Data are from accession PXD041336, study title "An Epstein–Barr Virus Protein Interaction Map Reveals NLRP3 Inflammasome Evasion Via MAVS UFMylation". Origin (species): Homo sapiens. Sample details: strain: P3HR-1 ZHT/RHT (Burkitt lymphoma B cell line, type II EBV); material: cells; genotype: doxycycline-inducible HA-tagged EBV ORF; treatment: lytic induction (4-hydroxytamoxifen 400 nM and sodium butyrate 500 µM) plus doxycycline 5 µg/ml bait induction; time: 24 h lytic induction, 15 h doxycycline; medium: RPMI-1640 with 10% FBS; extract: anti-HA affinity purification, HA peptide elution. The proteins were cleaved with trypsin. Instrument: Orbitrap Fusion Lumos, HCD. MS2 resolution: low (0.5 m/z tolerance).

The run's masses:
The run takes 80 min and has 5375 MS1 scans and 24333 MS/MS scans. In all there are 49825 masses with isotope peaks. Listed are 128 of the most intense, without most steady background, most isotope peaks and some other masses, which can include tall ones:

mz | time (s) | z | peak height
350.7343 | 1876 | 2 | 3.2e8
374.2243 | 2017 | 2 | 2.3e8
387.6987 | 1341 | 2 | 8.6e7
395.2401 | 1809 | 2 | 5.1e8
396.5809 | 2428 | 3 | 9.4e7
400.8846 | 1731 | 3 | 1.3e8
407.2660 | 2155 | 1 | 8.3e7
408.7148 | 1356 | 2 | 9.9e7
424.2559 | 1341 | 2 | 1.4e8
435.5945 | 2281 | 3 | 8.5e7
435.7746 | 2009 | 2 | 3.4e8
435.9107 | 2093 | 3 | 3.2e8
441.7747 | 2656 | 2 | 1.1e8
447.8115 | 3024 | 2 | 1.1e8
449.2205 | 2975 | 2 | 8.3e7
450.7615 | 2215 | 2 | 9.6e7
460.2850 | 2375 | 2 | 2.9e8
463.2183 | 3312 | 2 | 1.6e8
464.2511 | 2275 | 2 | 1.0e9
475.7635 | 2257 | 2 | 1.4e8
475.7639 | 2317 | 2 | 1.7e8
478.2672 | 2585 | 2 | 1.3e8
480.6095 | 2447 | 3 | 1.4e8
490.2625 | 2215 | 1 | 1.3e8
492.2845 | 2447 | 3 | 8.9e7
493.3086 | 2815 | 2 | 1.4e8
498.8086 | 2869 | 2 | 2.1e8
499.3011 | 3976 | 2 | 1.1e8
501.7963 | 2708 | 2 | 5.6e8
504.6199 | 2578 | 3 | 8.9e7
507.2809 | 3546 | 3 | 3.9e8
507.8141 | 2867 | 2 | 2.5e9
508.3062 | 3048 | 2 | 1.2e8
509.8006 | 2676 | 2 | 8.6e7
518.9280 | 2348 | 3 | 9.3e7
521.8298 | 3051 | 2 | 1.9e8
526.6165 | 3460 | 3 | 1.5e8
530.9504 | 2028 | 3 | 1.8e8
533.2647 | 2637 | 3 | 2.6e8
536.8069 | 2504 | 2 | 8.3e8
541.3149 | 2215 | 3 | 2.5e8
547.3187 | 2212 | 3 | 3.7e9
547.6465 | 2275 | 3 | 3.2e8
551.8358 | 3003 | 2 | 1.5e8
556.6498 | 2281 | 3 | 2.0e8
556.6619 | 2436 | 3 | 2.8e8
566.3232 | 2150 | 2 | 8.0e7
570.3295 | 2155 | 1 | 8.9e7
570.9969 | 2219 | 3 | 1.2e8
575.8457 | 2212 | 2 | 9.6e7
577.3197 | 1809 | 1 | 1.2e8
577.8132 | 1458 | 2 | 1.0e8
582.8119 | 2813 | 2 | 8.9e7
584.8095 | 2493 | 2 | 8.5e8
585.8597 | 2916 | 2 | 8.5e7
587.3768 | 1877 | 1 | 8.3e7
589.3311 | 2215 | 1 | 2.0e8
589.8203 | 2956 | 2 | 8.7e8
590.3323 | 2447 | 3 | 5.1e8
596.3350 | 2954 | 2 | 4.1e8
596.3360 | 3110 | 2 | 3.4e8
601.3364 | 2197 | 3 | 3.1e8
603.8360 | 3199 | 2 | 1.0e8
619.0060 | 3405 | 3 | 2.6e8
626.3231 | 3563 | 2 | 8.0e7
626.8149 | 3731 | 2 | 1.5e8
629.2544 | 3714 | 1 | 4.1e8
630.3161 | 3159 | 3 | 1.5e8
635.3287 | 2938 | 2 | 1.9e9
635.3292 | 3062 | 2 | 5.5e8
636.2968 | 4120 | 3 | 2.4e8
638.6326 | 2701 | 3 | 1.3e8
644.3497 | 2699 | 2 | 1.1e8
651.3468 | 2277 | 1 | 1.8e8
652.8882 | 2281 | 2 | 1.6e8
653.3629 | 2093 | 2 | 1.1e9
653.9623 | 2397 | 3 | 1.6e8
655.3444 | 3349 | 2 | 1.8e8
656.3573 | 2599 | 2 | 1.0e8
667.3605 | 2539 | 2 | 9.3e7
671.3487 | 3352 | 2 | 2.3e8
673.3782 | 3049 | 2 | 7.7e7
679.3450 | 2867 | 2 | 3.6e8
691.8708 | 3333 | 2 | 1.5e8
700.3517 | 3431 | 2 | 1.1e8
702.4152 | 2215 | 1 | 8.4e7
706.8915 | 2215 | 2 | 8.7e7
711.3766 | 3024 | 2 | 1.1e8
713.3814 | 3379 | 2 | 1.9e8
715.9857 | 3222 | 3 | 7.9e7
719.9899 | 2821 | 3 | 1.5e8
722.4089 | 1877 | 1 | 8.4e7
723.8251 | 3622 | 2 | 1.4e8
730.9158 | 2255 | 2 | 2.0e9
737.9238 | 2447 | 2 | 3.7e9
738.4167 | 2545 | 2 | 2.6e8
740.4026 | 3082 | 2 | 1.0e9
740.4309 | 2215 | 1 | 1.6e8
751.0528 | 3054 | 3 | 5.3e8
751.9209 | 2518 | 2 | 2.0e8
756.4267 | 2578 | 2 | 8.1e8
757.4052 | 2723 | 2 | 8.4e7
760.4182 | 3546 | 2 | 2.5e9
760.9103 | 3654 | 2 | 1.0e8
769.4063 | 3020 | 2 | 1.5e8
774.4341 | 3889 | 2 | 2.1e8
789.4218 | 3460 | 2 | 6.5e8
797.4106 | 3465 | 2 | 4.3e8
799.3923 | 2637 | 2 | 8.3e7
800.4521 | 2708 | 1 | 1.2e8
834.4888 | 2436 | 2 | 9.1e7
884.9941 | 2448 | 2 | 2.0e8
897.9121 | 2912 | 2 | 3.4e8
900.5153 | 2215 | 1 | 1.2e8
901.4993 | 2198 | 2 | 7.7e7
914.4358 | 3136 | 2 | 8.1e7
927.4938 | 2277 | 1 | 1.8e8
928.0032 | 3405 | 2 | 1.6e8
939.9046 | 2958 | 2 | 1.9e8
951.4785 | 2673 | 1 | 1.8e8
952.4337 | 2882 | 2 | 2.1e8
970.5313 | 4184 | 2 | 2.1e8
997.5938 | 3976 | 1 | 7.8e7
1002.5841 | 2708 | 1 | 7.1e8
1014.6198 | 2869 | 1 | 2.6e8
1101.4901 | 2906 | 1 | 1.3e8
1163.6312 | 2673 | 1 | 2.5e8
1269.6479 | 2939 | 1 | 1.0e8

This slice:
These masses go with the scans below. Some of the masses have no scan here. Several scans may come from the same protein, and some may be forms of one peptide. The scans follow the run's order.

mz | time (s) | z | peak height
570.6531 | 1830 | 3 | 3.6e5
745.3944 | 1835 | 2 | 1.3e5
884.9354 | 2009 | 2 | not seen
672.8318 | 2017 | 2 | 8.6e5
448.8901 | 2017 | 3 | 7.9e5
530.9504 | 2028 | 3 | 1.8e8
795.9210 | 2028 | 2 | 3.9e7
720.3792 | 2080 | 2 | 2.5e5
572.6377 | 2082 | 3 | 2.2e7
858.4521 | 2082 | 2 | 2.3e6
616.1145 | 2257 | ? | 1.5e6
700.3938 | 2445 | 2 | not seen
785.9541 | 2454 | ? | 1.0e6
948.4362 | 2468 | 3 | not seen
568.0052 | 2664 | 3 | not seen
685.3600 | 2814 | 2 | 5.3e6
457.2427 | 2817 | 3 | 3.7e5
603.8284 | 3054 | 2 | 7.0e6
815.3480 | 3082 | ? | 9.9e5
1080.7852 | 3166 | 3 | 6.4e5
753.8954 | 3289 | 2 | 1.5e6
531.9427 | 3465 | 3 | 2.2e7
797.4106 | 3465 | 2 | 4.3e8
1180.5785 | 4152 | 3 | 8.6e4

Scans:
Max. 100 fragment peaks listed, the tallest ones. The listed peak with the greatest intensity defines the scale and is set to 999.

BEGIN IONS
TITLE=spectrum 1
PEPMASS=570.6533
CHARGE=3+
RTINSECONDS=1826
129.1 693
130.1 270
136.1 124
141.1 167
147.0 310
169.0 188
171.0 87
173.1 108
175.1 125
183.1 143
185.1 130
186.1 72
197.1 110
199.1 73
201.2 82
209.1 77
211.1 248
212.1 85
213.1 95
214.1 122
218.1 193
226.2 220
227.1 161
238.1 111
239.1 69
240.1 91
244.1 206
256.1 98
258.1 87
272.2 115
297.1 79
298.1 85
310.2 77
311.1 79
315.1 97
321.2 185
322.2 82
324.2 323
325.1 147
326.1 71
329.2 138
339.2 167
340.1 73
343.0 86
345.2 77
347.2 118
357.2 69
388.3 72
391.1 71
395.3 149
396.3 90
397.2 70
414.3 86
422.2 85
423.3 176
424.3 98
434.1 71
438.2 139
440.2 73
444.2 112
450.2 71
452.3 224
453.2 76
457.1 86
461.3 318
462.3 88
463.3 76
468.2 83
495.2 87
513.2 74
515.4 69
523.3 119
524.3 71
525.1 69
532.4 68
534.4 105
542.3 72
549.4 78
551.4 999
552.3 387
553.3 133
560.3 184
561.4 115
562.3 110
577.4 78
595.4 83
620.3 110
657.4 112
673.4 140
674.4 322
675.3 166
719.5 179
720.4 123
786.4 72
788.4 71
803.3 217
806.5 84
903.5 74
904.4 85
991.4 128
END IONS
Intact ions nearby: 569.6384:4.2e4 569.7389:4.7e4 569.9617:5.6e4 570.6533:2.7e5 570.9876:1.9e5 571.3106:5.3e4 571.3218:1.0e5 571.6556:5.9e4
Interpretation: KPLLVPASTENVNEAK
Confidence in the match: firm
Source protein: Inter-alpha-trypsin inhibitor heavy chain H4 (ITIH4, Q3T052, Bos taurus), a common contaminant
Interpreted peaks: 129.1 [y1-H2O] | 147.0 [y1] | 209.1 [b2-NH3] | 218.1 [y2] | 226.2 [b2] | 321.2 [b3-H2O] | 329.2 [y3-H2O] | 339.2 [b3] | 347.2 [y3] | 452.3 [b4] | 453.2 [b4 M+1] | 461.3 [y4] | 462.3 [y4 M+1] | 542.3 [y5-H2O] | 551.4 [b5] | 552.3 [b5 M+1] | 560.3 [y5] | 674.4 [y6] | 675.3 [y6 M+1] | 719.5 [b7] | 786.4 [y7-NH3] | 803.3 [y7] | 806.5 [b8] | 904.4 [y8] | 991.4 [y9]

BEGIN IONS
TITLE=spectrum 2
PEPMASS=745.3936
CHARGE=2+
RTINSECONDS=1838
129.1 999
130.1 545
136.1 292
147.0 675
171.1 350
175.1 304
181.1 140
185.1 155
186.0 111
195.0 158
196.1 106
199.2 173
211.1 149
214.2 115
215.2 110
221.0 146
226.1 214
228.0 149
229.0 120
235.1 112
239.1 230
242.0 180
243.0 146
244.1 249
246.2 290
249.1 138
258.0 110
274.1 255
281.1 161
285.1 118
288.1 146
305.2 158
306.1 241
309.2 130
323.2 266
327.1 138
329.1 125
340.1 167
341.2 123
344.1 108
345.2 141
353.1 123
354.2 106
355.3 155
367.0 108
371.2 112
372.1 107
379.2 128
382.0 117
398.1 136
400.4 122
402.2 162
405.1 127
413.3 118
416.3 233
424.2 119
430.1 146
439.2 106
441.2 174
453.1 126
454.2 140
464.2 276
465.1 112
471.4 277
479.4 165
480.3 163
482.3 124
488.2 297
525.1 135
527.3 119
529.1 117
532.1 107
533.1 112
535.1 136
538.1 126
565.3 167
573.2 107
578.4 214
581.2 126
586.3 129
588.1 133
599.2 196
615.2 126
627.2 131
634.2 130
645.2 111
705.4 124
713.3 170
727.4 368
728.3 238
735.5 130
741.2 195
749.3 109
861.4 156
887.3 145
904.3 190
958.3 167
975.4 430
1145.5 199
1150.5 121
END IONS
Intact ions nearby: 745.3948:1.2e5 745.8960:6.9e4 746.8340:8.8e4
Interpretation: NPQTHYYAVAVVK
Confidence in the match: firm
Source protein: Serotransferrin (TF, Q29443, Bos taurus), a common contaminant
Interpreted peaks: 129.1 [y1-H2O] | 136.1 [immonium Y] | 147.0 [y1] | 195.0 [b2-NH3] | 246.2 [y2] | 323.2 [b3-NH3] | 340.1 [b3] | 345.2 [y3] | 416.3 [y4] | 424.2 [b4-NH3] | 441.2 [b4] | 578.4 [b5] | 586.3 [y6] | 741.2 [b6] | 749.3 [y7] | 887.3 [b7-NH3] | 904.3 [b7] | 975.4 [b8] | 1145.5 [b10] | 1150.5 [y10]

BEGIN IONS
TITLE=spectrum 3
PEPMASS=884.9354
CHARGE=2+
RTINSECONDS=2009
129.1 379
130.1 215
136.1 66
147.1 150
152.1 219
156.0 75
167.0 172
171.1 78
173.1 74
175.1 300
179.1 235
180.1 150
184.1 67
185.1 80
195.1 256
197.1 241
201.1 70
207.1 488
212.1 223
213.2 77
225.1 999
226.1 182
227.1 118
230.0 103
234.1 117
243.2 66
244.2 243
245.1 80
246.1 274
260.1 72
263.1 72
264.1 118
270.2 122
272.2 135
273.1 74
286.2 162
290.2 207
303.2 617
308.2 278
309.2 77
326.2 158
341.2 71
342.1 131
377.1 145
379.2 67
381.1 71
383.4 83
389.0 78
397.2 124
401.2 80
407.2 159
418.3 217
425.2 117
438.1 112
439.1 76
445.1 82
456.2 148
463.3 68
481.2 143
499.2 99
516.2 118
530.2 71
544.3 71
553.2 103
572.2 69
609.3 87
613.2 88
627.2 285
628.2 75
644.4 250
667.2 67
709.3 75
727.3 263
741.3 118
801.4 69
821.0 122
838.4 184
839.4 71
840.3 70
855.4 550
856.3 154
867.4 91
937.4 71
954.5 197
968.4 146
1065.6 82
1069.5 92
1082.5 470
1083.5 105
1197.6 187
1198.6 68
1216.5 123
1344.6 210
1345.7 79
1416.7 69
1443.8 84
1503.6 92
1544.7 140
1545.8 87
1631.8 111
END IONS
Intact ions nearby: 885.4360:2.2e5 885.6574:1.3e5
Interpretation: HSTVFDNLPNPEDRK
Confidence in the match: firm
Source protein: Serotransferrin (TF, Q29443, Bos taurus), a common contaminant
Interpreted peaks: 129.1 [y1-H2O] | 147.1 [y1] | 197.1 [a2] | 207.1 [b2-H2O] | 225.1 [b2] | 286.2 [y2-NH3] | 303.2 [y2] | 308.2 [b3-H2O] | 326.2 [b3] | 397.2 [a4] | 407.2 [b4-H2O] | 418.3 [y3] | 425.2 [b4] | 530.2 [y4-NH3] | 544.3 [a5] | 572.2 [b5] | 627.2 [y5-NH3] | 628.2 [y5-NH3 M+1] | 644.4 [y5] | 741.3 [y6-NH3] | 801.4 [b7] | 838.4 [y7-NH3] | 839.4 [y7-NH3 M+1] | 855.4 [y7] | 856.3 [y7 M+1] | 968.4 [y8] | 1082.5 [y9] | 1083.5 [y9 M+1] | 1197.6 [y10] | 1198.6 [y10 M+1] | 1344.6 [y11] | 1345.7 [y11 M+1] | 1443.8 [y12] | 1544.7 [y13] | 1545.8 [y13 M+1] | 1631.8 [y14]

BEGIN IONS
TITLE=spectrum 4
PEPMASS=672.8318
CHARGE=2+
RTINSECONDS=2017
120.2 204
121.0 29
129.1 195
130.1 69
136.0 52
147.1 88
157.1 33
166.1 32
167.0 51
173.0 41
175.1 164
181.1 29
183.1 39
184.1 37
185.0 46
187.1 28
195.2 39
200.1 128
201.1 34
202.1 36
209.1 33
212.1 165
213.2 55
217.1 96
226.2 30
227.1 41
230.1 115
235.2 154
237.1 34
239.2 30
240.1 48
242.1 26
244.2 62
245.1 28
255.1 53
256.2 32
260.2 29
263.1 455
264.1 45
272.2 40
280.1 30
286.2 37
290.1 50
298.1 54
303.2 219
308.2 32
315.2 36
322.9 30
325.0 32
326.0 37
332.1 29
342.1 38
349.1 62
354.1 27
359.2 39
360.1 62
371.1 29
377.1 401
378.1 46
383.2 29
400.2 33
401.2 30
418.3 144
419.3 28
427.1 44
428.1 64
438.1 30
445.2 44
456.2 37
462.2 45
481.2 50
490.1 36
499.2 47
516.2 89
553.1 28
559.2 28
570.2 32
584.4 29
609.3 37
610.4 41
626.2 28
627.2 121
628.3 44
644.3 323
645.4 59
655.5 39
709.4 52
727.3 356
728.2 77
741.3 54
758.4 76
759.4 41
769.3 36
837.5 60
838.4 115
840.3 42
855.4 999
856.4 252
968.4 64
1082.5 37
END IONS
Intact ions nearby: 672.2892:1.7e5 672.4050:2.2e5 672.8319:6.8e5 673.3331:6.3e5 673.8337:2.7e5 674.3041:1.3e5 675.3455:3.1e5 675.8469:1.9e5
Compared with scan 3, this peptide measures about 424.21 Da lighter. Shared peaks include that scan's y1, y2, y3, y5, y7 and y9. Shifted by that mass: that scan's b7 to 377.1 (b3 here).
Interpretation: FDNLPNPEDRK
Confidence in the match: firm
Source protein: Serotransferrin (TF, Q29443, Bos taurus), a common contaminant
Interpreted peaks: 129.1 [y1-H2O] | 147.1 [y1] | 235.2 [a2] | 263.1 [b2] | 286.2 [y2-NH3] | 303.2 [y2] | 349.1 [a3] | 359.2 [b3-H2O] | 360.1 [b3-NH3] | 377.1 [b3] | 378.1 [b3 M+1] | 400.2 [y3-H2O] | 418.3 [y3] | 419.3 [y3 M+1] | 490.1 [b4] | 570.2 [b5-NH3] | 627.2 [y5-NH3] | 628.3 [y5-NH3 M+1] | 644.3 [y5] | 645.4 [y5 M+1] | 741.3 [y6-NH3] | 758.4 [y6] | 759.4 [y6 M+1] | 838.4 [y7-NH3] | 855.4 [y7] | 856.4 [y7 M+1] | 1082.5 [y9]

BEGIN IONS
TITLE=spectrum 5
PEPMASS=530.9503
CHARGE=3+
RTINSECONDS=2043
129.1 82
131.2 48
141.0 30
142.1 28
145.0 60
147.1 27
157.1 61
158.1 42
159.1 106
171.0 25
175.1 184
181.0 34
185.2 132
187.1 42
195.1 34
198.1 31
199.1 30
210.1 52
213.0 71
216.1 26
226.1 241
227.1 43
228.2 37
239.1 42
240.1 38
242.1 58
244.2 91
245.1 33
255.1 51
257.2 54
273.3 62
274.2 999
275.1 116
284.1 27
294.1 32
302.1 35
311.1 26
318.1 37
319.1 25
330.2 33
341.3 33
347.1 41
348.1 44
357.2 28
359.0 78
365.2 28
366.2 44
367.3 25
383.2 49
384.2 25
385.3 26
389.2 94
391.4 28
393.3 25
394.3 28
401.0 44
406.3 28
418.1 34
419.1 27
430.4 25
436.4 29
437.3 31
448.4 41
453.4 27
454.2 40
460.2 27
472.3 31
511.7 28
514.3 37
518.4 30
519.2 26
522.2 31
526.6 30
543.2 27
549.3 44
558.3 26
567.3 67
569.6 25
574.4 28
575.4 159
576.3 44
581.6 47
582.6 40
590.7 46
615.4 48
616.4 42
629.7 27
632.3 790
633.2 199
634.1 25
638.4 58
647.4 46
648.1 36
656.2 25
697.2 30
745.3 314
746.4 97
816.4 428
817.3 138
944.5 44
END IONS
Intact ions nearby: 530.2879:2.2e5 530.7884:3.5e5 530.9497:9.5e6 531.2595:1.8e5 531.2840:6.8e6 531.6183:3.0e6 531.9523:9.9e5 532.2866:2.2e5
Interpretation: RVNSGDTEVGSSLLR selected as M+1
Confidence in the match: firm
Source protein: E3 ubiquitin-protein ligase MYCBP2 (MYCBP2, O75592)
Interpreted peaks: 175.1 [y1] | 514.3 [b5] | 575.4 [y5] | 576.3 [y5 M+1] | 632.3 [y6] | 633.2 [y6 M+1]

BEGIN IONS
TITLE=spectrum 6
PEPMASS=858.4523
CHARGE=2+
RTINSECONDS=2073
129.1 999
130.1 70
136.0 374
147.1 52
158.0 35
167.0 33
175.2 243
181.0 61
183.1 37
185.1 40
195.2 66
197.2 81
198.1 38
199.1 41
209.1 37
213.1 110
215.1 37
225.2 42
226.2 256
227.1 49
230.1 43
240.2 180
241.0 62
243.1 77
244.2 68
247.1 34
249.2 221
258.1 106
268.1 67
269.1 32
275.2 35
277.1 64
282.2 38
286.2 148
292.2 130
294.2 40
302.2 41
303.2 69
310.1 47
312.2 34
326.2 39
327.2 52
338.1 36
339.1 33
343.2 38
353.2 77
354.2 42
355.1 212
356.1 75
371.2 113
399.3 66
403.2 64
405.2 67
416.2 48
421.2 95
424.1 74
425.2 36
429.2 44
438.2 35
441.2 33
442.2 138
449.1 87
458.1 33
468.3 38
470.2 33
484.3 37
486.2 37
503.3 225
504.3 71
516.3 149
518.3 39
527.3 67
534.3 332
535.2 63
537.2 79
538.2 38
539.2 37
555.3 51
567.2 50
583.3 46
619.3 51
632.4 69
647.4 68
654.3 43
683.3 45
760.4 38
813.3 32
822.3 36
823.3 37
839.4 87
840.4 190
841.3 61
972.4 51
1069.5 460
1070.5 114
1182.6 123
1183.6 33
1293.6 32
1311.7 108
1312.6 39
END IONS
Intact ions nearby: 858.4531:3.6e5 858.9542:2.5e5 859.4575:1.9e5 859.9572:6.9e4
Interpretation: LYKELPDPQESIQR
Confidence in the match: firm
Source protein: Serotransferrin (TF, Q29443, Bos taurus), a common contaminant
Interpreted peaks: 136.0 [immonium Y] | 175.2 [y1] | 249.2 [a2] | 277.1 [b2] | 286.2 [y2-NH3] | 303.2 [y2] | 399.3 [y3-NH3] | 405.2 [b3] | 416.2 [y3] | 486.2 [y4-NH3] | 503.3 [y4] | 504.3 [y4 M+1] | 516.3 [b4-H2O] | 534.3 [b4] | 619.3 [a5] | 632.4 [y5] | 647.4 [b5] | 760.4 [y6] | 839.4 [y7-H2O] | 840.4 [y7-NH3] | 841.3 [y7-NH3 M+1] | 972.4 [y8] | 1069.5 [y9] | 1070.5 [y9 M+1] | 1182.6 [y10] | 1183.6 [y10 M+1] | 1293.6 [y11-H2O] | 1311.7 [y11] | 1312.6 [y11 M+1]

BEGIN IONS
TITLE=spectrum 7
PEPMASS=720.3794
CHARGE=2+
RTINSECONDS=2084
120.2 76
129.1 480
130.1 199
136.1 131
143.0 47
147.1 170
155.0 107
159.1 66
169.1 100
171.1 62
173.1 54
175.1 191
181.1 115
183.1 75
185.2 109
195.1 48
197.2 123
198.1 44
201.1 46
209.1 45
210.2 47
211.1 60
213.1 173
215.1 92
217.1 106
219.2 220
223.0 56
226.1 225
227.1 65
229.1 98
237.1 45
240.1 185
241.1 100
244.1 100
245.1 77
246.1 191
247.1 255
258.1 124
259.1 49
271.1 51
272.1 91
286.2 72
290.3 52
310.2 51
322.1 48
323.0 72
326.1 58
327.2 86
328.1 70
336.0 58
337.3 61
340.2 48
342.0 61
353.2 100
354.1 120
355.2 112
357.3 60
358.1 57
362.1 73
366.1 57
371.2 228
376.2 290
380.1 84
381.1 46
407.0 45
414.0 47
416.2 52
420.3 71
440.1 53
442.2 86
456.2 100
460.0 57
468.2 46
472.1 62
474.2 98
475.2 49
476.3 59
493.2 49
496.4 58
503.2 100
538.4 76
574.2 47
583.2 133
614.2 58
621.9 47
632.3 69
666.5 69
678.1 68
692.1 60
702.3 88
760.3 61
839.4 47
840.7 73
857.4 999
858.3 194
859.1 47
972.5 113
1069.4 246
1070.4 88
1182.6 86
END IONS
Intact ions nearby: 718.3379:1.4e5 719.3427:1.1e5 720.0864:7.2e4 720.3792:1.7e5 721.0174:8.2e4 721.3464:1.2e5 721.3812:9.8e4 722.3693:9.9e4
Relative to scan 6, this peptide measures about 276.15 Da lighter. The two peak together, so the shorter may have broken off the longer in the ion source. Recurring here: scan 6's y1, y3, y4, y5, y6, y8, y9 and y10. Moved by the same mass: scan 6's b4 to 258.1 (b2 here), b5 to 371.2 (b3 here).
Interpretation: KELPDPQESIQR
Confidence in the match: firm
Source protein: Serotransferrin (TF, Q29443, Bos taurus), a common contaminant
Interpreted peaks: 175.1 [y1] | 240.1 [b2-H2O] | 258.1 [b2] | 286.2 [y2-NH3] | 353.2 [b3-H2O] | 371.2 [b3] | 416.2 [y3] | 503.2 [y4] | 583.2 [b5] | 632.3 [y5] | 760.3 [y6] | 839.4 [y7-H2O] | 857.4 [y7] | 858.3 [y7 M+1] | 972.5 [y8] | 1069.4 [y9] | 1070.4 [y9 M+1] | 1182.6 [y10]

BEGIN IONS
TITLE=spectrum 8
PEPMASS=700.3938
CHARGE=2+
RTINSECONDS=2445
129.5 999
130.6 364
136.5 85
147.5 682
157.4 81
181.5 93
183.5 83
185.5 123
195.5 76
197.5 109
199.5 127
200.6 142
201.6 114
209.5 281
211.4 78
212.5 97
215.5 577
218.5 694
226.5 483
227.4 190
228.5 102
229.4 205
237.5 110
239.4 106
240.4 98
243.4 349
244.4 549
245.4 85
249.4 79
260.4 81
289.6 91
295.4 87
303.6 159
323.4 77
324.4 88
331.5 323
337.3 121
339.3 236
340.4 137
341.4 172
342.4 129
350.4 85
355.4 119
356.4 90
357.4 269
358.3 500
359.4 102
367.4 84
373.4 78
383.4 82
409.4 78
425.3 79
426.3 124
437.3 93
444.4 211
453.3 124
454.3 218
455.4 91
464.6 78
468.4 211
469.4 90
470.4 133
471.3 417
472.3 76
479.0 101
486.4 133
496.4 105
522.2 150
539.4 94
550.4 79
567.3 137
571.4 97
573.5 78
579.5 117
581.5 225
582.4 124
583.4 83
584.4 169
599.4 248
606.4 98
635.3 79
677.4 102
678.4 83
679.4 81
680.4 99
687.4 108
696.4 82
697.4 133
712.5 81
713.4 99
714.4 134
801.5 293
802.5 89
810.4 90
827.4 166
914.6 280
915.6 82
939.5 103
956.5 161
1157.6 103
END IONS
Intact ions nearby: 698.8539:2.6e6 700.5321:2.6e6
Interpretation: LEDKLNNELLAK
Confidence in the match: firm
Source protein: Alpha-1-antiproteinase (SERPINA1, P34955, Bos taurus), a common contaminant
Interpreted peaks: 147.5 [y1] | 215.5 [a2] | 218.5 [y2] | 243.4 [b2] | 331.5 [y3] | 358.3 [b3] | 359.4 [b3 M+1] | 444.4 [y4] | 468.4 [b4-H2O] | 486.4 [b4] | 522.2 [y9++] | 571.4 [a5] | 573.5 [y5] | 581.5 [b5-H2O] | 599.4 [b5] | 635.3 [y11-H2O++] | 687.4 [y6] | 713.4 [b6] | 801.5 [y7] | 802.5 [y7 M+1] | 914.6 [y8] | 915.6 [y8 M+1] | 1157.6 [y10]

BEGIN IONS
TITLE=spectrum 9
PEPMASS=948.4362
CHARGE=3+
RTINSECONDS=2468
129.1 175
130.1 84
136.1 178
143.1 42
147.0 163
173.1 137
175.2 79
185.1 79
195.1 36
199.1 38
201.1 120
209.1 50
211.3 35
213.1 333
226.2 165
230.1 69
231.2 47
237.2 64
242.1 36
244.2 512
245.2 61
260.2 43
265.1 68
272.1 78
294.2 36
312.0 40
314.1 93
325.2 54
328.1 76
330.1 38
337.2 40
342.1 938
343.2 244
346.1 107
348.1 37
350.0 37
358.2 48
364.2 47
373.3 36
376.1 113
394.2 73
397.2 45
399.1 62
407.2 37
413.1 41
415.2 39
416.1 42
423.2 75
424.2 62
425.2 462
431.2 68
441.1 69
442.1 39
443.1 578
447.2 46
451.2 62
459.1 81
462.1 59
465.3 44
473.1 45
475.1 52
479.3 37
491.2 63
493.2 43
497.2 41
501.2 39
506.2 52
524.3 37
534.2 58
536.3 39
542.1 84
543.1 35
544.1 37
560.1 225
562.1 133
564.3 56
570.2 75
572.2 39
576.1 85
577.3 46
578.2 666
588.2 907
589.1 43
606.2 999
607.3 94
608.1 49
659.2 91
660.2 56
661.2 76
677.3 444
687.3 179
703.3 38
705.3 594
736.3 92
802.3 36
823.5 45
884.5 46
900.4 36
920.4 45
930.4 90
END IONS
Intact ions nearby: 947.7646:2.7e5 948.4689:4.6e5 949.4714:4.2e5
Interpretation: unknown

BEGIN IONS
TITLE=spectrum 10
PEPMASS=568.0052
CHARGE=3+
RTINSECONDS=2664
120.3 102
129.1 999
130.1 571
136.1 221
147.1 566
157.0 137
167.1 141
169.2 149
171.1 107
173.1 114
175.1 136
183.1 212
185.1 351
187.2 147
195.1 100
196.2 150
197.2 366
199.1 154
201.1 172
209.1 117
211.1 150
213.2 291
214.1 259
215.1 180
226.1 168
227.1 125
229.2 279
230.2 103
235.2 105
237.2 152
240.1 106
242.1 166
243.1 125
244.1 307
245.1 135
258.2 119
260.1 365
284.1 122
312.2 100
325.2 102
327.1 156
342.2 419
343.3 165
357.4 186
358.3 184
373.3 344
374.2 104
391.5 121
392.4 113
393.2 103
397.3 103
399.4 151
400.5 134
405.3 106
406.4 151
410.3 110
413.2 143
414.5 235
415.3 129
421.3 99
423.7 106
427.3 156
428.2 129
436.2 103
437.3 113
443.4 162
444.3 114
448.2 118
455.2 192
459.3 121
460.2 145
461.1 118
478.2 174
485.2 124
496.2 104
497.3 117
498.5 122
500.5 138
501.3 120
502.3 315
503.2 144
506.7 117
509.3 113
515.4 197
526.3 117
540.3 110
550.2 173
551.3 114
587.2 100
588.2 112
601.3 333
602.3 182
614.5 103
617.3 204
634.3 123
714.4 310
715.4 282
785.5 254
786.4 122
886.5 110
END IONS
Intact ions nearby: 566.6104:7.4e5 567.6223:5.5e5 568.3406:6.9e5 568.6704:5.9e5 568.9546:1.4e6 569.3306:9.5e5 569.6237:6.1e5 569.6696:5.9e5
Interpretation: MQLKVDVESGKLIIK selected as M+1
Confidence in the match: good
Alternative assignments: KTKSIAEELELSILK, speculative
The evidence is split between these peptides.
Source protein: Phosphatidylinositol 3,4,5-trisphosphate 5-phosphatase 1 (INPP5D, Q92835)
Interpreted peaks (first sequence): 129.1 [y1-H2O] | 147.1 [y1] | 260.1 [b2 or y2] | 373.3 [y3] | 374.2 [y3 M+1] | 601.3 [y11++] | 614.5 [y5] | 785.5 [y14++]

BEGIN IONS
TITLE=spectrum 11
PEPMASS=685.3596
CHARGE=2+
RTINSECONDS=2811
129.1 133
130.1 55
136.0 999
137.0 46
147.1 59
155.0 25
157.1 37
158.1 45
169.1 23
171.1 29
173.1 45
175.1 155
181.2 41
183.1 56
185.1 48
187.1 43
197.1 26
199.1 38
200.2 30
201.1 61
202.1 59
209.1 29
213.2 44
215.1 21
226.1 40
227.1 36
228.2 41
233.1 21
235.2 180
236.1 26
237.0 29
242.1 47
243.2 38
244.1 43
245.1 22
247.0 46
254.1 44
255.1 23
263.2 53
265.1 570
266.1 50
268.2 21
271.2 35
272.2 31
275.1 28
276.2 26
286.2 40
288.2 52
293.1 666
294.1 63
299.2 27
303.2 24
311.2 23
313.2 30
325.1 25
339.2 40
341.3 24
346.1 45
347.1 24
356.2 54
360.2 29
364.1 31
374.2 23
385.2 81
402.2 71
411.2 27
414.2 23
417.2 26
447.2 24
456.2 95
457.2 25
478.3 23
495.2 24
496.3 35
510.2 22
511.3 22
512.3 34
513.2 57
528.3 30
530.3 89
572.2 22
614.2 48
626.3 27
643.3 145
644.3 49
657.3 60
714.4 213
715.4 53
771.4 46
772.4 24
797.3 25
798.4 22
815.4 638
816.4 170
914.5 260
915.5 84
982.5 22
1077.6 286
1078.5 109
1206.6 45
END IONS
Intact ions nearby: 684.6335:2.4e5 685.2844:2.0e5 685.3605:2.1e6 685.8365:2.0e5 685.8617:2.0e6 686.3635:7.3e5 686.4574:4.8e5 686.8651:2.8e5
Interpretation: YEYVTALQNLR
Confidence in the match: firm
Source protein: Serotransferrin (TF, Q29443, Bos taurus), a common contaminant
Interpreted peaks: 157.1 [y1-H2O] | 158.1 [y1-NH3] | 175.1 [y1] | 265.1 [a2] | 275.1 [b2-H2O] | 288.2 [y2] | 293.1 [b2] | 385.2 [y3-NH3] | 402.2 [y3] | 456.2 [b3] | 457.2 [b3 M+1] | 512.3 [y4-H2O] | 513.2 [y4-NH3] | 530.3 [y4] | 626.3 [y5-NH3] | 643.3 [y5] | 644.3 [y5 M+1] | 714.4 [y6] | 715.4 [y6 M+1] | 815.4 [y7] | 816.4 [y7 M+1] | 914.5 [y8] | 915.5 [y8 M+1] | 1077.6 [y9] | 1078.5 [y9 M+1] | 1206.6 [y10]

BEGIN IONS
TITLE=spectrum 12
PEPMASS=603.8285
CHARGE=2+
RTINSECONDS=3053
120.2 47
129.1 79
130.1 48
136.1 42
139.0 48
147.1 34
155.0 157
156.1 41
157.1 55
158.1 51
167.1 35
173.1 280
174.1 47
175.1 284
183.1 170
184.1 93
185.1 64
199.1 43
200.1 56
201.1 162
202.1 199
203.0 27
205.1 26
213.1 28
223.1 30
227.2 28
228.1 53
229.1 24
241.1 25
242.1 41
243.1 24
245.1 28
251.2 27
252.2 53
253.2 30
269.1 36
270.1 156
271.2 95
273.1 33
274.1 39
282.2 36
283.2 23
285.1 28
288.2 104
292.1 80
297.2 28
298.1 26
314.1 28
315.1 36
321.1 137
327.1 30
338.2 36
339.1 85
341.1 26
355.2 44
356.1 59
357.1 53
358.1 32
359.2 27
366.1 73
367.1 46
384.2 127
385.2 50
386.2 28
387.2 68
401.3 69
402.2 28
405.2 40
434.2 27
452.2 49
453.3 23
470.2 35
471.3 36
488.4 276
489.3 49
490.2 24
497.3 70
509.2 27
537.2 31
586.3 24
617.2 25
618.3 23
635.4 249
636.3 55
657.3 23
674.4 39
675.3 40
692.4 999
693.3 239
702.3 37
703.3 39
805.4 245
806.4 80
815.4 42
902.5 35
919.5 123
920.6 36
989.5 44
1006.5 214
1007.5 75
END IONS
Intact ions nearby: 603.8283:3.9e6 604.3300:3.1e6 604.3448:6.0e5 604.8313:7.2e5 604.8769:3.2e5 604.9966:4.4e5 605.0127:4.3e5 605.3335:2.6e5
Interpretation: ATDLGLFSVQR
Confidence in the match: good
Source protein: Protocadherin beta-1 (PCDHB1, Q9Y5F3)
Interpreted peaks: 155.0 [b2-H2O] | 173.1 [b2] | 175.1 [y1] | 270.1 [b3-H2O] | 285.1 [y2-H2O] | 288.2 [b3] | 384.2 [y3-H2O or b4-NH3] | 401.3 [b4] | 471.3 [y4-H2O] | 489.3 [y4] | 805.4 [b8] | 902.5 [y8-NH3] | 919.5 [y8] | 920.6 [y8 M+1]

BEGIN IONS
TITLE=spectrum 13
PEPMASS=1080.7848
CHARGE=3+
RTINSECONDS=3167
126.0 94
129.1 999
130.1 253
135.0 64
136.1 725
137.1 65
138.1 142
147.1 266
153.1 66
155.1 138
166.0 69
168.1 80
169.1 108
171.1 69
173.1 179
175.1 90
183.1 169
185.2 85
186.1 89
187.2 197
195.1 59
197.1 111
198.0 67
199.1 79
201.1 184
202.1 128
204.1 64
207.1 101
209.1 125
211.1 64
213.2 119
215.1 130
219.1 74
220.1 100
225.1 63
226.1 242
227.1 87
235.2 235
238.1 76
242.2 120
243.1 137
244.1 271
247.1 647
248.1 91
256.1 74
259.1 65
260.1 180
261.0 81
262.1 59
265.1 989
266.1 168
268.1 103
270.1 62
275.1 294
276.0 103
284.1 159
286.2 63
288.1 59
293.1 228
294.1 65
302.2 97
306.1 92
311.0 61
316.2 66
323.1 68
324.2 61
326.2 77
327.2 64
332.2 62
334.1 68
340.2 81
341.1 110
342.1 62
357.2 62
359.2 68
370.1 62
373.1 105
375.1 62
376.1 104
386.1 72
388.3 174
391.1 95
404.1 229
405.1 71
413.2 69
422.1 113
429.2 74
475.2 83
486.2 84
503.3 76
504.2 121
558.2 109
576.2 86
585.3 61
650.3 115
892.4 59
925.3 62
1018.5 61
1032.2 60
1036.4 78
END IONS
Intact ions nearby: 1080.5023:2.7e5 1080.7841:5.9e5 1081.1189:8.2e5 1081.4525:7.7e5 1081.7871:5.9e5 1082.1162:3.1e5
Interpretation: no confident match

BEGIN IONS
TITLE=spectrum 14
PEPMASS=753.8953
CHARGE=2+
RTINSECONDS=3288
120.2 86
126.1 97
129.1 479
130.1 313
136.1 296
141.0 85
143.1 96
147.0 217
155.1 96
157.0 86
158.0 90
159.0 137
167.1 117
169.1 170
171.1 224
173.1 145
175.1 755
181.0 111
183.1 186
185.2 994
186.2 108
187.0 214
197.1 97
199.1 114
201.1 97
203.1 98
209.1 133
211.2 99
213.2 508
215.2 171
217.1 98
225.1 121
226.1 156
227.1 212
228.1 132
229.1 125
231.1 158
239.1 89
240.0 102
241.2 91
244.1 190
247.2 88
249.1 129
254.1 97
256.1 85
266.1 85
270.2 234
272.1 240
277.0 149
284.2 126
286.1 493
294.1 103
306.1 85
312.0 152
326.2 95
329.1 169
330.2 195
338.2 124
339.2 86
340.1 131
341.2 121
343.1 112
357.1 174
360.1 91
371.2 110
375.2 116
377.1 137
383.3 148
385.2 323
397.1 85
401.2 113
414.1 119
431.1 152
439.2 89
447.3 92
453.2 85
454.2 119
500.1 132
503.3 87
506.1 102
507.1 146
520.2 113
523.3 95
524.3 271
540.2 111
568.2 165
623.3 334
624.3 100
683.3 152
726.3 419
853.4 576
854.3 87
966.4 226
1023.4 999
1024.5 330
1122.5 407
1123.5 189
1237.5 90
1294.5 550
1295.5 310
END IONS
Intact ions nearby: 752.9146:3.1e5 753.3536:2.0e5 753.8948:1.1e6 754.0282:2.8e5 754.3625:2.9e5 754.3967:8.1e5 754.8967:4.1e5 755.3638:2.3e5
Interpretation: VLGDVGITEVFSDR
Confidence in the match: firm
Source protein: Alpha-1-antiproteinase (SERPINA1, P34955, Bos taurus), a common contaminant
Interpreted peaks: 120.2 [immonium F] | 175.1 [y1] | 185.2 [a2] | 213.2 [b2] | 270.2 [b3] | 272.1 [y2-H2O] | 357.1 [a4] | 360.1 [y3-NH3] | 377.1 [y3] | 385.2 [b4] | 507.1 [y4-NH3] | 523.3 [b6-H2O] | 524.3 [y4] | 623.3 [y5] | 624.3 [y5 M+1] | 853.4 [y7] | 854.3 [y7 M+1] | 966.4 [y8] | 1023.4 [y9] | 1024.5 [y9 M+1] | 1122.5 [y10] | 1123.5 [y10 M+1] | 1237.5 [y11] | 1294.5 [y12] | 1295.5 [y12 M+1]

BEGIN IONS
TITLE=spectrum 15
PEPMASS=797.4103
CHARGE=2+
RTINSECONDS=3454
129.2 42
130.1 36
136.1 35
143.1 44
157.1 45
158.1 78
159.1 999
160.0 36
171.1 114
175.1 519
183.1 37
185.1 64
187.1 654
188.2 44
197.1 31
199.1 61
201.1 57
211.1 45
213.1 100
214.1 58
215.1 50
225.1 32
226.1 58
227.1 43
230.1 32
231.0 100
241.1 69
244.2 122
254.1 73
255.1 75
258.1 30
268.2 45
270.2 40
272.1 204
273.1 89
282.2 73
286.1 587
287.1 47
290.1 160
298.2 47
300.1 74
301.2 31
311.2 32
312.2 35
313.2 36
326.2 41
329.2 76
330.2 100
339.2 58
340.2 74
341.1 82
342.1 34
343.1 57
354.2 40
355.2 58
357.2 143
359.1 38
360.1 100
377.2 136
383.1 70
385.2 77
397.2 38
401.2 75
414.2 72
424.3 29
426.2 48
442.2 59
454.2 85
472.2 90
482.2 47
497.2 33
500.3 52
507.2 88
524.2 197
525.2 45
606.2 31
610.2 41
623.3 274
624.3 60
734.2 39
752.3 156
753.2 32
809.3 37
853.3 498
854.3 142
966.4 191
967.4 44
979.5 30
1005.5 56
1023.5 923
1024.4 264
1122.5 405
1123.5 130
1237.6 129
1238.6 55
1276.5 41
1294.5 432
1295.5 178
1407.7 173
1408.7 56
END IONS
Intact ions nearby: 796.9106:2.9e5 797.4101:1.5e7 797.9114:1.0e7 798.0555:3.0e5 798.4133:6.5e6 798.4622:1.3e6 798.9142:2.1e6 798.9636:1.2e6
Compared with scan 14, this peptide measures about 87.03 Da heavier. The peaks in common include that scan's y4, y5, y7, y8, y9, y10, y11 and y12. Shifted by that mass: that scan's b2 to 300.1 (b3 here), b3 to 357.2 (b4 here), b4 to 472.2 (b5 here).
Interpretation: SVLGDVGITEVFSDR
Confidence in the match: firm
Source protein: Alpha-1-antiproteinase (SERPINA1, P34955, Bos taurus), a common contaminant
Interpreted peaks: 157.1 [y1-H2O] | 158.1 [y1-NH3] | 159.1 [a2] | 175.1 [y1] | 187.1 [b2] | 272.1 [a3 or y2-H2O] | 282.2 [b3-H2O] | 290.1 [y2] | 300.1 [b3] | 329.2 [a4] | 339.2 [b4-H2O] | 357.2 [b4] | 359.1 [y3-H2O] | 360.1 [y3-NH3] | 377.2 [y3] | 454.2 [b5-H2O] | 472.2 [b5] | 507.2 [y4-NH3] | 524.2 [y4] | 525.2 [y4 M+1] | 606.2 [y5-NH3] | 610.2 [b7-H2O] | 623.3 [y5] | 624.3 [y5 M+1] | 734.2 [y6-H2O] | 752.3 [y6] | 753.2 [y6 M+1] | 853.3 [y7] | 854.3 [y7 M+1] | 966.4 [y8] | 967.4 [y8 M+1] | 1005.5 [y9-H2O] | 1023.5 [y9] | 1024.4 [y9 M+1] | 1122.5 [y10] | 1123.5 [y10 M+1] | 1237.6 [y11] | 1238.6 [y11 M+1] | 1294.5 [y12] | 1295.5 [y12 M+1] | 1407.7 [y13] | 1408.7 [y13 M+1]

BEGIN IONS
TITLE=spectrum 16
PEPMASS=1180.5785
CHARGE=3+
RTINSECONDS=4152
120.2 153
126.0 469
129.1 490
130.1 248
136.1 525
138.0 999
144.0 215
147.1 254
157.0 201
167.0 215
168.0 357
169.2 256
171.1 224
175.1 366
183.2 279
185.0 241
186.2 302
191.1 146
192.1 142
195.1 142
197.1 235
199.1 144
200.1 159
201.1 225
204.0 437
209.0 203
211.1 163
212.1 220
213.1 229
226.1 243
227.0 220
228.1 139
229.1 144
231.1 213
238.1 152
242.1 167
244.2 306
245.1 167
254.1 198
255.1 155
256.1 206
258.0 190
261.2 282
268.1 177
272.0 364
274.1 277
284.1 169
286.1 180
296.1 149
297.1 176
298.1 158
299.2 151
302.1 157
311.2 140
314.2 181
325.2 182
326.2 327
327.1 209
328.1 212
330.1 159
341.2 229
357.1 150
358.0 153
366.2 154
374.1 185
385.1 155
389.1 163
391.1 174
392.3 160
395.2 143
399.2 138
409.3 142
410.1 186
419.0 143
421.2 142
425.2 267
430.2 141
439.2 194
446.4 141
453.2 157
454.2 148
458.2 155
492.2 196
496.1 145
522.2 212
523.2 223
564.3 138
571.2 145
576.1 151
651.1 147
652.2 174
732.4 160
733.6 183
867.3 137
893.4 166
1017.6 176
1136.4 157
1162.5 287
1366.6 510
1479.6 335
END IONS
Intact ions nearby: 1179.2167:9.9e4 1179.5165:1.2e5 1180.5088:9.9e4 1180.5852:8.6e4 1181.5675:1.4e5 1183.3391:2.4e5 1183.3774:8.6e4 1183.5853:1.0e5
Interpretation: not identified

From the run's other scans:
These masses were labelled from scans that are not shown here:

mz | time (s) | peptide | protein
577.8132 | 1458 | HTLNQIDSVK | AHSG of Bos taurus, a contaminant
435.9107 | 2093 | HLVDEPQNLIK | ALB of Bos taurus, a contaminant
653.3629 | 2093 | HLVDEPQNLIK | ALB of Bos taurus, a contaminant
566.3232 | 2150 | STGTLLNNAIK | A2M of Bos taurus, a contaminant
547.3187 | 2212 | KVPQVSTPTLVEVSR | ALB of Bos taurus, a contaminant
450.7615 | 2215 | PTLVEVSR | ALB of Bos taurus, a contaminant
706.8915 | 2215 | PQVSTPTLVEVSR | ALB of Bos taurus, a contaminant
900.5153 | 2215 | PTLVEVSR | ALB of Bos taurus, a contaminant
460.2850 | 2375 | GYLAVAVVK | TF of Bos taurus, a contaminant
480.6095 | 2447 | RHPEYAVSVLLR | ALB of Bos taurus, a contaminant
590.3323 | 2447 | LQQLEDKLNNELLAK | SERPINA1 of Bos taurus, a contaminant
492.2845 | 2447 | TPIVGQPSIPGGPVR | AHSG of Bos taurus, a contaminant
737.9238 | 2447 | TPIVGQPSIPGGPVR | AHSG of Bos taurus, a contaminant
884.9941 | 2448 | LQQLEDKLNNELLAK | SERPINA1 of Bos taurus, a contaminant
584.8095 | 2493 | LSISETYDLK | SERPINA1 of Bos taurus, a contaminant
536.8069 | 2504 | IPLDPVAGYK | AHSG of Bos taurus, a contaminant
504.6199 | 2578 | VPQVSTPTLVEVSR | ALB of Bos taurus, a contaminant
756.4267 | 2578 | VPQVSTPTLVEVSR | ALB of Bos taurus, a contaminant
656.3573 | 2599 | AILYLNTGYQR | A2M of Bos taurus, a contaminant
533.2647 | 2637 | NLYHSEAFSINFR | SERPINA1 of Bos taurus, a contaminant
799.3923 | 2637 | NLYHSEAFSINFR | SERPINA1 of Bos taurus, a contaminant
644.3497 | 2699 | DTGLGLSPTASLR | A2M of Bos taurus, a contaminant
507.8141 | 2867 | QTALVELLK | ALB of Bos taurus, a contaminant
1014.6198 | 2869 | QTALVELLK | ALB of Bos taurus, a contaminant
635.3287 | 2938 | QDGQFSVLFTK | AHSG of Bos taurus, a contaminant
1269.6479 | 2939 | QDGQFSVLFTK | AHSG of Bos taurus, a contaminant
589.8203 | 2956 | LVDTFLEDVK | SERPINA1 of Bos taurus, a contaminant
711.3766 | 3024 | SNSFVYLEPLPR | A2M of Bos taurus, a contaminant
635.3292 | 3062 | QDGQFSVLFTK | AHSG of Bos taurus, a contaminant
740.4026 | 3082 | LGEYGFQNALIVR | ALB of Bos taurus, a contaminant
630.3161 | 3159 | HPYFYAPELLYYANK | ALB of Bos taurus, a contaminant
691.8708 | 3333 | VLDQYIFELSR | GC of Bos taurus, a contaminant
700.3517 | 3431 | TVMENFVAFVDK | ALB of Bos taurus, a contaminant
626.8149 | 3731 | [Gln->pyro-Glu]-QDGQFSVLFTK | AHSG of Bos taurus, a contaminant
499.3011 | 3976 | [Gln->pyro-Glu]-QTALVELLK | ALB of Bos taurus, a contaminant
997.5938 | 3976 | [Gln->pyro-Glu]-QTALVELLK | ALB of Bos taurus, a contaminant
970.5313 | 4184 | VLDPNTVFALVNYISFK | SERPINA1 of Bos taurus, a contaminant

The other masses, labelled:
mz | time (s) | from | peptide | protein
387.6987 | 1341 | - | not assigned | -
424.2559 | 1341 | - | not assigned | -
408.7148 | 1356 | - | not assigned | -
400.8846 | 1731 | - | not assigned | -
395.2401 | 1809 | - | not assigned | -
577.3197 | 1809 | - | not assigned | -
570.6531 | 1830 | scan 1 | KPLLVPASTENVNEAK | ITIH4 of Bos taurus, a contaminant
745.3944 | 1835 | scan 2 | NPQTHYYAVAVVK | TF of Bos taurus, a contaminant
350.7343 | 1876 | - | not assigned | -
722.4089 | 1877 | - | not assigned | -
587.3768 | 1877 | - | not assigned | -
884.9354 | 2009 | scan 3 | HSTVFDNLPNPEDRK | TF of Bos taurus, a contaminant
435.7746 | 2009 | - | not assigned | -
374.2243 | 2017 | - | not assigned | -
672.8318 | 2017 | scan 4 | FDNLPNPEDRK | TF of Bos taurus, a contaminant
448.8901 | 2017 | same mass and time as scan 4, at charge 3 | FDNLPNPEDRK | TF of Bos taurus, a contaminant
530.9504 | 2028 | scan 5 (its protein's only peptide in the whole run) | RVNSGDTEVGSSLLR selected as M+1 | MYCBP2 (rests on one peptide)
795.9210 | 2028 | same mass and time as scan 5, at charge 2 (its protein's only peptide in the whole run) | RVNSGDTEVGSSLLR selected as M+1 | MYCBP2 (rests on one peptide)
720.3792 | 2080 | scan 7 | KELPDPQESIQR | TF of Bos taurus, a contaminant
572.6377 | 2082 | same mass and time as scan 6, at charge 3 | LYKELPDPQESIQR | TF of Bos taurus, a contaminant
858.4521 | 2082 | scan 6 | LYKELPDPQESIQR | TF of Bos taurus, a contaminant
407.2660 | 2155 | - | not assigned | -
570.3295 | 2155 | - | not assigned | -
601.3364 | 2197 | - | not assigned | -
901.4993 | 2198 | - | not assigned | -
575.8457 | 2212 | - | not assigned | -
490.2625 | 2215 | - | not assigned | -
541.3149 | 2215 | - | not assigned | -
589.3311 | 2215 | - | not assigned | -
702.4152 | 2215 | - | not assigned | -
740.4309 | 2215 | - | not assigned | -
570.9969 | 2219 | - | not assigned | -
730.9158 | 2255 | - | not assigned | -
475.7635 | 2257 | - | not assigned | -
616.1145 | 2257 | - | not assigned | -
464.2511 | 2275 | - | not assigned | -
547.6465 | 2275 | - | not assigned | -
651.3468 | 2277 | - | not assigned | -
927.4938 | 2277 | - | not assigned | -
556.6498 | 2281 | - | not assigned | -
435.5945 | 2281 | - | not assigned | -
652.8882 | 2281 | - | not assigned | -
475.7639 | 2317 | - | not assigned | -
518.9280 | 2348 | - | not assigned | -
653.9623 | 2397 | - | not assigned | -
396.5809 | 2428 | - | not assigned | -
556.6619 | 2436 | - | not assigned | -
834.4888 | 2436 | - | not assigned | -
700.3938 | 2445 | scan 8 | LEDKLNNELLAK | SERPINA1 of Bos taurus, a contaminant
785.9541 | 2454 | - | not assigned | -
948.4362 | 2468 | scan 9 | not assigned | -
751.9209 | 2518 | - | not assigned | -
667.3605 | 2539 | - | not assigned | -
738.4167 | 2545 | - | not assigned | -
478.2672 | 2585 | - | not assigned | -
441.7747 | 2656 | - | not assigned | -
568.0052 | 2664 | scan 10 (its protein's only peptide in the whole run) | MQLKVDVESGKLIIK selected as M+1 | INPP5D (rests on one peptide)
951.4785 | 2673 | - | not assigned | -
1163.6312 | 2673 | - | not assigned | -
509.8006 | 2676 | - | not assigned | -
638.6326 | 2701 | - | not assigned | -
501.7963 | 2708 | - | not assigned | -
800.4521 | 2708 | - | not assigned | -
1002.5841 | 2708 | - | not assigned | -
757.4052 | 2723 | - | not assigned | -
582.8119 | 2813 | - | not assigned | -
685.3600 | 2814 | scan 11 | YEYVTALQNLR | TF of Bos taurus, a contaminant
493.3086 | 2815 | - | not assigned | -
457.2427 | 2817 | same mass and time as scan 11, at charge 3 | YEYVTALQNLR | TF of Bos taurus, a contaminant
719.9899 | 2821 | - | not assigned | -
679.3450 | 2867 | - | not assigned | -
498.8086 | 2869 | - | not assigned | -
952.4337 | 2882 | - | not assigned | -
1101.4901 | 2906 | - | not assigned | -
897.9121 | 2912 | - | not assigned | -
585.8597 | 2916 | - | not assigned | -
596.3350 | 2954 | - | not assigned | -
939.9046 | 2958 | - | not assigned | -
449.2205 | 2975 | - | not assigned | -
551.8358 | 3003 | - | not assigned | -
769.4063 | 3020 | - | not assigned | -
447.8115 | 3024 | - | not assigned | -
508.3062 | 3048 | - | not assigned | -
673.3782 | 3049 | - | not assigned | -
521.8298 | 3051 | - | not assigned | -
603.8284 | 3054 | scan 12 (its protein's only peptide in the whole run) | ATDLGLFSVQR | PCDHB1 (rests on one peptide)
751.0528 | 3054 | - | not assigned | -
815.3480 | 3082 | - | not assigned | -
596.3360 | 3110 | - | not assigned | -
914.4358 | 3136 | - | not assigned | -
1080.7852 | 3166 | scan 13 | not assigned | -
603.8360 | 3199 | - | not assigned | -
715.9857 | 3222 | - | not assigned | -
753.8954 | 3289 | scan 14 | VLGDVGITEVFSDR | SERPINA1 of Bos taurus, a contaminant
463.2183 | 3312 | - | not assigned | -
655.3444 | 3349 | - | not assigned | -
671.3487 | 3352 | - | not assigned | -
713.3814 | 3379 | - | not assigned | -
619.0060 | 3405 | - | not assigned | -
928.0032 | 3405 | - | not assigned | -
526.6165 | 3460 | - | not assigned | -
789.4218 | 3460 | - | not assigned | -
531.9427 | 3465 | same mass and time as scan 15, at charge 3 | SVLGDVGITEVFSDR | SERPINA1 of Bos taurus, a contaminant
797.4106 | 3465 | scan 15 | SVLGDVGITEVFSDR | SERPINA1 of Bos taurus, a contaminant
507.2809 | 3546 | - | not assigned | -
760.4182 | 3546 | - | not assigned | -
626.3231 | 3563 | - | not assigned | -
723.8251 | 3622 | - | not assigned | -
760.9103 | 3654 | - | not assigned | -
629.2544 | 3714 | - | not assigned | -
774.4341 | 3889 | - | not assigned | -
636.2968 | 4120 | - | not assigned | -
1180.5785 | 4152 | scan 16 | not assigned | -

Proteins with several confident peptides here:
- Scans 2, 3, 4, 6, 7 and 11: 6 peptides of Serotransferrin (TF, Q29443, Bos taurus), a common contaminant. These scans cover residues 108-120, 153-166, 230-244 and 340-350 of its 704 residues.
- Scans 8, 14 and 15: 3 peptides of Alpha-1-antiproteinase (SERPINA1, P34955, Bos taurus), a common contaminant. These scans cover residues 285-296 and 323-337 of its 416 residues.